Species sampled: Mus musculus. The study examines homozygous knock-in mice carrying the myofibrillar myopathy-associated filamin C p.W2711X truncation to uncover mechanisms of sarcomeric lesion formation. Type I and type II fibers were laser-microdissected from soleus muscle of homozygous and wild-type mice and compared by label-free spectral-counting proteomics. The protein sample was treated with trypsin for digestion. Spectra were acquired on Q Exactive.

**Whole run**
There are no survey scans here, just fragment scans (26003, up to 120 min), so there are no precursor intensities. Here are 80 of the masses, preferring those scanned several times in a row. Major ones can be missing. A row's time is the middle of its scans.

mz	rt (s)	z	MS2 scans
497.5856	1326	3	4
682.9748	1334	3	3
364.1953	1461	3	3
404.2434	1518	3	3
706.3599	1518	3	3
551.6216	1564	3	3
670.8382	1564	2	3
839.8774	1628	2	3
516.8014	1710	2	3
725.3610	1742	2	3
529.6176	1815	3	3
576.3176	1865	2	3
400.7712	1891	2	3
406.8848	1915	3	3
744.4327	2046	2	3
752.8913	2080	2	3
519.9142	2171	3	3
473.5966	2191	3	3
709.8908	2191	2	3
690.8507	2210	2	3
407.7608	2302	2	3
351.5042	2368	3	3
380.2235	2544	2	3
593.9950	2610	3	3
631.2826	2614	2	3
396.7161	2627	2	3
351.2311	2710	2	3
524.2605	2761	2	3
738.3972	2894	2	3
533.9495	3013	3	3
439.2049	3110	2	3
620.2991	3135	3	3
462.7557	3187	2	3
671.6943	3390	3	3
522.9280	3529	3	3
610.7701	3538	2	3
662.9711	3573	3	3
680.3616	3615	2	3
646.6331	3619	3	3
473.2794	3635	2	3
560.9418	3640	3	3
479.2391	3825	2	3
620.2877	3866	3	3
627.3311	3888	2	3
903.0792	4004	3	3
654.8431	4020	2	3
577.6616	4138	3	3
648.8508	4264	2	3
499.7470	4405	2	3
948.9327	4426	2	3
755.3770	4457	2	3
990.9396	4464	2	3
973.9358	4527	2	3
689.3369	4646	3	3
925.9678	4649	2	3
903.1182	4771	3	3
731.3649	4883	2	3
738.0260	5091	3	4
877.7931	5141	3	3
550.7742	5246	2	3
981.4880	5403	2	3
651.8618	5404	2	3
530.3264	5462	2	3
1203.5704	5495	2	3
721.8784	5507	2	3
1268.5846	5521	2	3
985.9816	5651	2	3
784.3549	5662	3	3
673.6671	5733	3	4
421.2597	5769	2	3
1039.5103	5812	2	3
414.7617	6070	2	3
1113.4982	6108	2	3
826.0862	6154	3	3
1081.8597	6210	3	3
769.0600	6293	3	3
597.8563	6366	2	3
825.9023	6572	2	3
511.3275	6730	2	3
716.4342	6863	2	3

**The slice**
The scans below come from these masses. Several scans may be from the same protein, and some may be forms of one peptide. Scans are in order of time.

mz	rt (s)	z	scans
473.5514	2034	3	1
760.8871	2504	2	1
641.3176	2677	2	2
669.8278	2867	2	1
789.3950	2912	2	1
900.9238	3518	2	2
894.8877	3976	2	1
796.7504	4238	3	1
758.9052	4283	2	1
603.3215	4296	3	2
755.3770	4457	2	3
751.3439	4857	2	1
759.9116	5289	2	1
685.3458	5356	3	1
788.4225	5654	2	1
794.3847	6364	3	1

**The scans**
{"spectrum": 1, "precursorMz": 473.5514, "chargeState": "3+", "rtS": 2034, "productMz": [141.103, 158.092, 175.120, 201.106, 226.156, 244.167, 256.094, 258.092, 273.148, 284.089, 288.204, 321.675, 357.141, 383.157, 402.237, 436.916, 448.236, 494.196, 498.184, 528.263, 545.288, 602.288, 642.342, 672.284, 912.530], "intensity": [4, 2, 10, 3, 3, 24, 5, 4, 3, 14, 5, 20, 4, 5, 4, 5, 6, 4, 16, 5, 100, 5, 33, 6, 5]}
Interpretation: unknown

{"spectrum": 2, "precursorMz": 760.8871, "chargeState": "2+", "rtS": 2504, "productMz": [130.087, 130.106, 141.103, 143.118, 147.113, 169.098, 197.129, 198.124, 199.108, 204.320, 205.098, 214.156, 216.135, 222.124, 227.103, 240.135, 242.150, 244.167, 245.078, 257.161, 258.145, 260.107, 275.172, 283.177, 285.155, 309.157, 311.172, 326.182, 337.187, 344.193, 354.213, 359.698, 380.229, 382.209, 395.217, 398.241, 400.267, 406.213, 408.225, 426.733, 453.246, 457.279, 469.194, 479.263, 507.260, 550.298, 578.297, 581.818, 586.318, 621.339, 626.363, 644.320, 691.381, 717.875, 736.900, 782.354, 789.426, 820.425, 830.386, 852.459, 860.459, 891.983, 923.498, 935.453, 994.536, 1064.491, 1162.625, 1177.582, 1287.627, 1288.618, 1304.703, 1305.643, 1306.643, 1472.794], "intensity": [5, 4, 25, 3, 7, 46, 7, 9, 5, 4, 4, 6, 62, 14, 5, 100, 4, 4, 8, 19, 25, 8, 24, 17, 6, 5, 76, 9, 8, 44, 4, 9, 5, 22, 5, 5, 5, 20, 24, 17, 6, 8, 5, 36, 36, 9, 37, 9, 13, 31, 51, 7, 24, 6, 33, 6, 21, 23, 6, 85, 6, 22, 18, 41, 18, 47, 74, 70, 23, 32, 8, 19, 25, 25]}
Interpretation: SKQLEDELATMQK
Confidence in the match: 0.99
Protein: Tropomyosin alpha-3 chain (Tpm3, P21107)
Ion assignments:
| m/z | ion |
|---|---|
| 1177.582 | y10 |
| 216.135 | b2 |
| 1064.491 | y9 |
| 344.193 | b3 |
| 935.453 | y8 |
| 578.297 | y5 |
| 507.260 | y4 |
| 1288.618 | y11-NH3 |
| 258.145 | y2-NH3 |
| 1306.643 | y11 isotope |
| 691.381 | y6 |
| 275.172 | y2 |
| 1287.627 | y11-H2O |
| 820.425 | y7 |
| 406.213 | y3 |
| 1305.643 | y11 |
| 257.161 | y2-H2O |
| 586.318 | b5 |
| 326.182 | b3-H2O |
| 198.124 | b2-H2O |
| 337.187 | y6-H2O++ |
| 457.279 | b4 |
| 147.113 | y1 |
| 644.320 | y11-H2O++ |
| 830.386 | b7 |
| 130.087 | y1-NH3 |
| 199.108 | b2-NH3 |

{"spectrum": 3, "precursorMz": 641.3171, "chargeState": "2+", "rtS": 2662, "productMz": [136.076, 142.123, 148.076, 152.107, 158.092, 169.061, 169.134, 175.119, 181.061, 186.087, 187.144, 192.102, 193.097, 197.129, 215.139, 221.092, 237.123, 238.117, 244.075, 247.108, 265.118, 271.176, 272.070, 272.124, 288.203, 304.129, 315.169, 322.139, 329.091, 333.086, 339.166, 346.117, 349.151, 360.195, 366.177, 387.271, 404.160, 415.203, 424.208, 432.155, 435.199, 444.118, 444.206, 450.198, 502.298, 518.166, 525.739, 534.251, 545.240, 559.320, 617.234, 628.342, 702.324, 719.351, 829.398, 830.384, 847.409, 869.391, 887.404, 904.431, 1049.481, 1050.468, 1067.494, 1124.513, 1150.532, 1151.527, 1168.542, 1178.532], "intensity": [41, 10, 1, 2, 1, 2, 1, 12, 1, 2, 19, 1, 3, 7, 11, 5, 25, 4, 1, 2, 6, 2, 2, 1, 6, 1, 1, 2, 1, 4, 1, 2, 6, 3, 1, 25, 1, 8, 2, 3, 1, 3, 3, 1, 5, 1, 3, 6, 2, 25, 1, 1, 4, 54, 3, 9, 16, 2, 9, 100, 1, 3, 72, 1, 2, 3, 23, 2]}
Interpretation: ITYGQC[+57.0215]GDVLR
Confidence in the match: 0.99
Protein: Myosin light chain 3 (Myl3, P09542) (or a close relative)
Ion assignments:
| m/z | ion |
|---|---|
| 904.431 | y8 |
| 1067.494 | y9 |
| 719.351 | y6 |
| 136.076 | immonium Y |
| 559.320 | y5 |
| 387.271 | y3 |
| 237.123 | int(TY-CO) |
| 1168.542 | y10 |
| 187.144 | a2 |
| 847.409 | y7 |
| 175.119 | y1 |
| 215.139 | b2 |
| 830.384 | y7-NH3 |
| 887.404 | y8-NH3 |
| 415.203 | y7-H2O++ |
| 197.129 | b2-H2O |
| 288.203 | y2 |
| 349.151 | int(YGQ) |
| 265.118 | int(TY) |
| 534.251 | y9++ |
| 502.298 | y4 |
| 221.092 | int(YG) |
| 333.086 | int(C[+57.0215]GD) |
| 702.324 | y6-NH3 |
| 525.739 | y9-NH3++ |
| 1050.468 | y9-NH3 |
| 829.398 | y7-H2O |
| 193.097 | int(YG-CO) |
| 1151.527 | y10-H2O isotope |
| 444.206 | y8-NH3++ |
| 432.155 | int(C[+57.0215]GDV) |
| 360.195 | b3-H2O |
| 1150.532 | y10-H2O |
| 186.087 | int(GQ) |
| 424.208 | y7++ |
| 271.176 | y2-NH3 |
| 247.108 | int(TY-H2O) |
| 322.139 | int(TYG) |
| 346.117 | int(GQC[+57.0215]) |
| 304.129 | int(TYG-H2O) |
| 158.092 | y1-NH3 |
| 1049.481 | y9-H2O |
| 272.124 | int(GDV) |
| 450.198 | int(TYGQ) |

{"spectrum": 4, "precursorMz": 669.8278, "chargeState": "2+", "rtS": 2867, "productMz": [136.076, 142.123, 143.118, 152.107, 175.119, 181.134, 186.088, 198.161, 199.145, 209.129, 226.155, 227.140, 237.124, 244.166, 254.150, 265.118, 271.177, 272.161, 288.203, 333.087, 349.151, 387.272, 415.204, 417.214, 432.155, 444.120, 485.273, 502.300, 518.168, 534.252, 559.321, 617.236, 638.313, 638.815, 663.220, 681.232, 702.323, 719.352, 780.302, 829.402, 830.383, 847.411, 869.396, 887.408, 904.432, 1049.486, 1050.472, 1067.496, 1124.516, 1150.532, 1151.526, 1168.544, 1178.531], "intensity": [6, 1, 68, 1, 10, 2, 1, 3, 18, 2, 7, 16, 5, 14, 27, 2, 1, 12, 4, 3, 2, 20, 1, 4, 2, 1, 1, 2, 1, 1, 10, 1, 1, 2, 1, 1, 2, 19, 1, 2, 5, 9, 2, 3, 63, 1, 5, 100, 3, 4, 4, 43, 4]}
Interpretation: unidentified

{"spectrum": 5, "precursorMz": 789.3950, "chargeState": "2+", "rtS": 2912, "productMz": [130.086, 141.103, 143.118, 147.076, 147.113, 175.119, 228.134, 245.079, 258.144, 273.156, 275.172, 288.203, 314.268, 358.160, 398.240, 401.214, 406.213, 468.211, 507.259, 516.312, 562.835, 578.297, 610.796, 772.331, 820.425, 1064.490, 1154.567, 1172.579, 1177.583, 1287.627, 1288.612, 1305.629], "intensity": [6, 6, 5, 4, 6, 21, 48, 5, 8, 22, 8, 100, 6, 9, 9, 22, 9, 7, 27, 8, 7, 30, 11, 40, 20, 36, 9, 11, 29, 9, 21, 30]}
Compared with scan 2, this peptide measures about 57.02 Da heavier. Recurring here: that scan's y2, y3, y4, y5, y7, y9, y10 and y11. Moved by the same mass: scan 2's b2 to 273.156, b3 to 401.214.
Interpretation: [+57.0215]-SKQLEDELATMQK
Confidence in the match: 0.60
Other possibilities: SK[+57.0215]QLEDELATMQK, 0.10
The site of the modification is ambiguous.
Protein: Tropomyosin alpha-3 chain (Tpm3, P21107), if the peptide is right
Ion assignments (top candidate):
| m/z | ion |
|---|---|
| 1064.490 | y9 |
| 1305.629 | y11 |
| 578.297 | y5 |
| 1177.583 | y10 |
| 507.259 | y4 |
| 401.214 | b3 |
| 273.156 | b2 |
| 1288.612 | y11-NH3 |
| 820.425 | y7 |
| 1172.579 | b10 |
| 1287.627 | y11-H2O |
| 406.213 | y3 |
| 358.160 | int(LED) |
| 1154.567 | b10-H2O |
| 275.172 | y2 |
| 258.144 | y2-NH3 |
| 130.086 | y1-NH3 |
| 147.113 | y1 |
| 245.079 | int(ED) |

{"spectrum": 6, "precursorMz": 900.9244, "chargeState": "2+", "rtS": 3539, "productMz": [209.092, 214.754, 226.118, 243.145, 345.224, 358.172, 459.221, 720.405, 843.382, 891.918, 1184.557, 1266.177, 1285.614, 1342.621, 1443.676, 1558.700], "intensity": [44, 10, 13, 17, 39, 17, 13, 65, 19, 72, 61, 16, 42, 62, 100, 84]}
Interpretation: NKDTGTYE[+57.0215]DFVEGLR
Confidence in the match: 0.45
Other possibilities: NKDTGTYED[+57.0215]FVEGLR, 0.30
The site of the modification is ambiguous.
Protein: Myosin light chain 3 (Myl3, P09542), if the peptide is right
Ion assignments (top candidate):
| m/z | ion |
|---|---|
| 1443.676 | y12 |
| 1558.700 | y13 |
| 891.918 | p-H2O++ |
| 720.405 | y6 |
| 1342.621 | y11 |
| 1184.557 | y9 |
| 1285.614 | y10 |
| 345.224 | y3 |
| 358.172 | b3 |
| 243.145 | b2 |
| 226.118 | b2-NH3 |
| 459.221 | b4 |

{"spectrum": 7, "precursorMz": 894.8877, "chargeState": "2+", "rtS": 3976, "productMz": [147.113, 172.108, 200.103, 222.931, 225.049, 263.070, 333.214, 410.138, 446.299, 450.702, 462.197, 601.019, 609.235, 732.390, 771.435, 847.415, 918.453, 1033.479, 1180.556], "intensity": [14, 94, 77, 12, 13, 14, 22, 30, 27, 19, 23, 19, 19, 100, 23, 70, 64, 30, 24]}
Interpretation: [+57.0215]-AAFDM[+15.9949]FDADGGGDISVK
Confidence in the match: 0.75
Protein: Troponin C, skeletal muscle (Tnnc2, P20801), if the peptide is right
Ion assignments:
| m/z | ion |
|---|---|
| 732.390 | y8 |
| 172.108 | a2 |
| 200.103 | b2 |
| 847.415 | y9 |
| 918.453 | y10 |
| 410.138 | int(FDM[+15.9949]) |
| 1033.479 | y11 |
| 446.299 | y4 |
| 1180.556 | y12 |
| 462.197 | b4 |
| 333.214 | y3 |
| 609.235 | b5 |
| 147.113 | y1 |
| 263.070 | int(DM[+15.9949]) |

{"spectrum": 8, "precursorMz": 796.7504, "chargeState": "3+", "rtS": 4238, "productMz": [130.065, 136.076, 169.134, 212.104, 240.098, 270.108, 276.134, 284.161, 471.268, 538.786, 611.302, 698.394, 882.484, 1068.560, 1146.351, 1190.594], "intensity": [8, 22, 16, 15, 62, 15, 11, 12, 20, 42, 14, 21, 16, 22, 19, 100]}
Interpretation: none found

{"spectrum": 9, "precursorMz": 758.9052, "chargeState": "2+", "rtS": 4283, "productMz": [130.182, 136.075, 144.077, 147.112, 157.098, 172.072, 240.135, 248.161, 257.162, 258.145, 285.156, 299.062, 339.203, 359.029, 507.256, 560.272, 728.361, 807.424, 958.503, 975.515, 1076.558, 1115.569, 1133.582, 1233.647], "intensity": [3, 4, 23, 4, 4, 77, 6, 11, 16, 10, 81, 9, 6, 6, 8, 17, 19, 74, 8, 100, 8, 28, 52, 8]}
Interpretation: [+57.0215]-GGLVGTPAPFSIDTK
Confidence in the match: 0.70
Protein: Filamin-C (Flnc, Q8VHX6), if the peptide is right
Ion assignments:
| m/z | ion |
|---|---|
| 975.515 | y9 |
| 285.156 | b3 |
| 172.072 | b2 |
| 1133.582 | y11 |
| 1115.569 | y11-H2O |
| 144.077 | a2 |
| 560.272 | int(PFSID) |
| 257.162 | a3 |
| 248.161 | y2 |
| 258.145 | int(VGT) |
| 1076.558 | y10 |
| 240.135 | int(VGT-H2O) |
| 147.112 | y1 |
| 157.098 | int(VG) |

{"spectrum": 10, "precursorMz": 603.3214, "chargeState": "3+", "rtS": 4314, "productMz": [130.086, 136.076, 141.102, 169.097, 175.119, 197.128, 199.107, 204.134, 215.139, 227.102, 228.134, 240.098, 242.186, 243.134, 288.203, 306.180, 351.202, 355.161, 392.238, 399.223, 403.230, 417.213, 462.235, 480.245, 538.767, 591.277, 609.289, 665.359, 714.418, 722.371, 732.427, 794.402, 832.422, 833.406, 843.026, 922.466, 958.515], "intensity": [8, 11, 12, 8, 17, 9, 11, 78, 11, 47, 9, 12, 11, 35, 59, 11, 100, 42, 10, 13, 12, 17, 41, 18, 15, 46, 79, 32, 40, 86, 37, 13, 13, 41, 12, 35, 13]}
Interpretation: unassigned

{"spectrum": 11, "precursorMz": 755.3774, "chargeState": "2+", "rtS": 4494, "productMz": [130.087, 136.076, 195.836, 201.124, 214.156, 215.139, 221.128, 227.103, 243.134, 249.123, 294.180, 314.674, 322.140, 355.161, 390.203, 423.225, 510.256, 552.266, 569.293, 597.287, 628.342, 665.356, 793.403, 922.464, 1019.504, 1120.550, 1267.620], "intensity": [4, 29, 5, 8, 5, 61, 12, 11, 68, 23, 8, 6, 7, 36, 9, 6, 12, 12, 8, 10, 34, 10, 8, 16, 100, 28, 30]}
Interpretation: IEFTPEQIEEFK
Confidence in the match: 0.99
Protein: Myosin light chain 3 (Myl3, P09542)
Ion assignments:
| m/z | ion |
|---|---|
| 1019.504 | y8 |
| 243.134 | b2 |
| 215.139 | a2 |
| 355.161 | int(PEQ) |
| 1267.620 | y10 |
| 1120.550 | y9 |
| 249.123 | int(FT) |
| 510.256 | y8++ |
| 552.266 | y4 |
| 221.128 | int(FT-CO) |
| 227.103 | int(PE) |
| 597.287 | int(PEQIE) |
| 665.356 | y5 |
| 390.203 | b3 |
| 294.180 | y2 |
| 793.403 | y6 |
| 423.225 | y3 |
| 130.087 | y1-NH3 |

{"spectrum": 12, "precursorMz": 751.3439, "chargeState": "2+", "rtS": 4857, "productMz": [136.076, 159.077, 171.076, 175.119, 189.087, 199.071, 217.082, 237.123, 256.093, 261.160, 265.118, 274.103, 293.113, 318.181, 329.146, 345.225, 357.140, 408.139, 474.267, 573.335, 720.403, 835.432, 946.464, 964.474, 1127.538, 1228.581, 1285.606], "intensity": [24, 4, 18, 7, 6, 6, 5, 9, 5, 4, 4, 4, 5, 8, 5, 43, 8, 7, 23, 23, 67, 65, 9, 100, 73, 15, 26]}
Interpretation: DTGTYEDFVEGLR
Confidence in the match: 0.99
Protein: Myosin light chain 3 (Myl3, P09542)
Ion assignments:
| m/z | ion |
|---|---|
| 964.474 | y8 |
| 1127.538 | y9 |
| 720.403 | y6 |
| 835.432 | y7 |
| 345.225 | y3 |
| 1285.606 | y11 |
| 136.076 | immonium Y |
| 573.335 | y5 |
| 474.267 | y4 |
| 1228.581 | y10 |
| 237.123 | int(TY-CO) |
| 946.464 | y8-H2O |
| 357.140 | b4-H2O |
| 175.119 | y1 |
| 408.139 | int(YED) |
| 199.071 | b2-H2O |
| 189.087 | a2 |
| 256.093 | b3-H2O |
| 217.082 | b2 |
| 293.113 | int(YE) |
| 274.103 | b3 |
| 265.118 | int(TY) |
| 159.077 | int(TG) |

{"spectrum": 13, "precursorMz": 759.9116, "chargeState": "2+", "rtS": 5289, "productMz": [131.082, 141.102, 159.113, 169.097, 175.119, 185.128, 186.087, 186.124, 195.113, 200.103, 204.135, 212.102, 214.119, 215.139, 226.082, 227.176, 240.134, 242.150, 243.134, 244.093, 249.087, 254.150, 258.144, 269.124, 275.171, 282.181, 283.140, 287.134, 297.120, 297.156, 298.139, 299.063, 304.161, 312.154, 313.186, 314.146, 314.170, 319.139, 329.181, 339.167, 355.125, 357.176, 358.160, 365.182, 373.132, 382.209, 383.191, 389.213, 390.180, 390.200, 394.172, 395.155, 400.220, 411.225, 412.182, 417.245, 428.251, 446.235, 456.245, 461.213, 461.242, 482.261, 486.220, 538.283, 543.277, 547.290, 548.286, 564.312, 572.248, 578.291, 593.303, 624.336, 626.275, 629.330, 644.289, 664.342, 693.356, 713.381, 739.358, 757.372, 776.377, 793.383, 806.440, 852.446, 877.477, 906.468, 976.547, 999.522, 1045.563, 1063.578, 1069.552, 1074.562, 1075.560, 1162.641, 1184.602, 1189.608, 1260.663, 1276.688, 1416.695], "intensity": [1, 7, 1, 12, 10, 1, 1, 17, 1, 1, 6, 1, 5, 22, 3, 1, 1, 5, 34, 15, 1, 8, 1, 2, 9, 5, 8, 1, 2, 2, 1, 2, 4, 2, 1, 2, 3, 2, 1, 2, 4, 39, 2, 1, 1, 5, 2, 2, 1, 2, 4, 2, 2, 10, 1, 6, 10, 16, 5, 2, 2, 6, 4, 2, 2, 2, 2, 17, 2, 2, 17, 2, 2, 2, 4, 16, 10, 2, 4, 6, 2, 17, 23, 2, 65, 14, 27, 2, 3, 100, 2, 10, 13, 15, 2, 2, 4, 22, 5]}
Interpretation: LENVSVALEFLER
Confidence in the match: 0.99
Protein: Filamin-C (Flnc, Q8VHX6)
Ion assignments:
| m/z | ion |
|---|---|
| 1063.578 | y9 |
| 877.477 | y7 |
| 357.176 | b3 |
| 243.134 | b2 |
| 976.547 | y8 |
| 806.440 | y6 |
| 215.139 | a2 |
| 1276.688 | y11 |
| 186.124 | int(NV-CO) |
| 564.312 | y4 |
| 244.093 | int(EN) |
| 1162.641 | y10 |
| 175.119 | y1 |
| 428.251 | a4 |
| 693.356 | y5 |
| 417.245 | y3 |
| 214.119 | int(NV) |
| 456.245 | b4 |
| 304.161 | y2 |
| 314.170 | int(ALE) |
| 1045.563 | y9-H2O |
| 226.082 | int(EN-H2O) |
| 624.336 | b6-H2O |
| 543.277 | b5 |
| 713.381 | b7 |
| 339.167 | b3-H2O |
| 400.220 | y3-NH3 |
| 461.242 | int(ALEF) |
| 547.290 | y4-NH3 |
| 390.200 | int(LEF) |
| 329.181 | a3 |
| 287.134 | y2-NH3 |
| 185.128 | int(AL) |
| 240.134 | int(SVA-H2O) |
| 258.144 | int(SVA) |

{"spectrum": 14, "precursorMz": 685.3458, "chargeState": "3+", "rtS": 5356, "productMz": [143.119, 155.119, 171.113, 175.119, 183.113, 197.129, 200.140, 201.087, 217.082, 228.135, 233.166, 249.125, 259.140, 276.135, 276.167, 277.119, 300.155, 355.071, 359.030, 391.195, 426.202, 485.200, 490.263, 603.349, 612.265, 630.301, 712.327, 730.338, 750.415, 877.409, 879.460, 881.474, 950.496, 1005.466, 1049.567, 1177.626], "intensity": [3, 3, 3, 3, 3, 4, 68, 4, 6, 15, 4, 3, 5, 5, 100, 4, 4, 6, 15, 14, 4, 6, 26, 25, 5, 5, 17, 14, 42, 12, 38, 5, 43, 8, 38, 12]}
Interpretation: [+57.0215]-GLSEGQTFQVAEFIVDTR
Confidence in the match: 0.60
Protein: Filamin-C (Flnc, Q8VHX6), if the peptide is right
Ion assignments:
| m/z | ion |
|---|---|
| 276.167 | y2 |
| 200.140 | a2 |
| 950.496 | y8 |
| 750.415 | y6 |
| 879.460 | y7 |
| 1049.567 | y9 |
| 490.263 | y4 |
| 603.349 | y5 |
| 712.327 | b7-H2O |
| 228.135 | b2 |
| 730.338 | b7 |
| 391.195 | y3 |
| 1177.626 | y10 |
| 877.409 | b8 |
| 1005.466 | b9 |
| 217.082 | int(SE) |
| 276.135 | int(FQ) |
| 612.265 | b6-NH3 |
| 259.140 | y2-NH3 |
| 300.155 | int(VAE) |
| 426.202 | b4-H2O |
| 277.119 | int(EF) |
| 201.087 | int(AE) |
| 249.125 | int(TF) |
| 171.113 | int(VA) |
| 175.119 | y1 |
| 143.119 | int(VA-CO) |

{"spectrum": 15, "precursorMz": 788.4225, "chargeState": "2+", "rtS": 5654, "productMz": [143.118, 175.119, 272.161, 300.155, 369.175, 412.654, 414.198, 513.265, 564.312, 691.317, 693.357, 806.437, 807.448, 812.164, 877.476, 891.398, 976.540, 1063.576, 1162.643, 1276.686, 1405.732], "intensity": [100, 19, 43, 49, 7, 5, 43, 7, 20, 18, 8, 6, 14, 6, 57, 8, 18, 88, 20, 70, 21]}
Compared with scan 13, this peptide measures about 57.02 Da heavier. Recurring here: that scan's y4, y5, y6, y7, y8, y9, y10 and y11. Moved by the same mass: scan 13's b2 to 300.155, b3 to 414.198, b4 to 513.265.
Interpretation: [+57.0215]-LENVSVALEFLER
Confidence in the match: 0.75
Protein: Filamin-C (Flnc, Q8VHX6), if the peptide is right
Ion assignments:
| m/z | ion |
|---|---|
| 143.118 | a1 |
| 1063.576 | y9 |
| 1276.686 | y11 |
| 877.476 | y7 |
| 300.155 | b2 |
| 414.198 | b3 |
| 272.161 | a2 |
| 1405.732 | y12 |
| 564.312 | y4 |
| 1162.643 | y10 |
| 175.119 | y1 |
| 976.540 | y8 |
| 693.357 | y5 |
| 513.265 | b4 |
| 806.437 | y6 |

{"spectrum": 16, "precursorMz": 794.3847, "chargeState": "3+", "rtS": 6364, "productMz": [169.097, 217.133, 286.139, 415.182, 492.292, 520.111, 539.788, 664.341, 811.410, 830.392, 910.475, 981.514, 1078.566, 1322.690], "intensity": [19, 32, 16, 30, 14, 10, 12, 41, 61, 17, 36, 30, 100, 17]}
Interpretation: [+57.0215]-VEESTQVGGDPFPAVFGDFLGR
Confidence in the match: 0.40
Protein: Filamin-C (Flnc, Q8VHX6), if the peptide is right
Ion assignments:
| m/z | ion |
|---|---|
| 1078.566 | y10 |
| 811.410 | y7 |
| 664.341 | y6 |
| 910.475 | y8 |
| 981.514 | y9 |
| 415.182 | b3 |
| 169.097 | int(PA) |
| 1322.690 | y12 |
| 830.392 | b7 |
| 286.139 | b2 |
| 492.292 | y4 |
| 539.788 | y10++ |

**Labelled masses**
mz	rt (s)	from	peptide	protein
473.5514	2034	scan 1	unknown	-
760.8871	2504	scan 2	SKQLEDELATMQK	Tpm3
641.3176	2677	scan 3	ITYGQC[+57.0215]GDVLR	Myl3 (or a close relative)
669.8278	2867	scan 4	unknown	-
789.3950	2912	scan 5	[+57.0215]-SKQLEDELATMQK (uncertain)	Tpm3, if the peptide is right
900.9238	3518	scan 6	NKDTGTYE[+57.0215]DFVEGLR (only a guess)	Myl3, if the peptide is right
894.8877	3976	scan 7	[+57.0215]-AAFDM[+15.9949]FDADGGGDISVK (uncertain)	Tnnc2, if the peptide is right
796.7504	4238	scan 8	unknown	-
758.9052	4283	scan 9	[+57.0215]-GGLVGTPAPFSIDTK (uncertain)	Flnc, if the peptide is right
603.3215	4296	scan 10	unknown	-
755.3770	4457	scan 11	IEFTPEQIEEFK	Myl3
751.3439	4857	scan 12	DTGTYEDFVEGLR	Myl3
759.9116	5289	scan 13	LENVSVALEFLER	Flnc
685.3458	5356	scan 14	[+57.0215]-GLSEGQTFQVAEFIVDTR (uncertain)	Flnc, if the peptide is right
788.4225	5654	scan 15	[+57.0215]-LENVSVALEFLER (uncertain)	Flnc, if the peptide is right
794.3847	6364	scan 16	[+57.0215]-VEESTQVGGDPFPAVFGDFLGR (only a guess)	Flnc, if the peptide is right

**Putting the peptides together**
- Scans 3, 11 and 12: 3 peptides of Myosin light chain 3 (Myl3, P09542). These scans cover residues 53-64, 80-90 and 135-147 of its 204 residues. 1 of the peptides could also come from a close relative. Scan 6 may belong here too.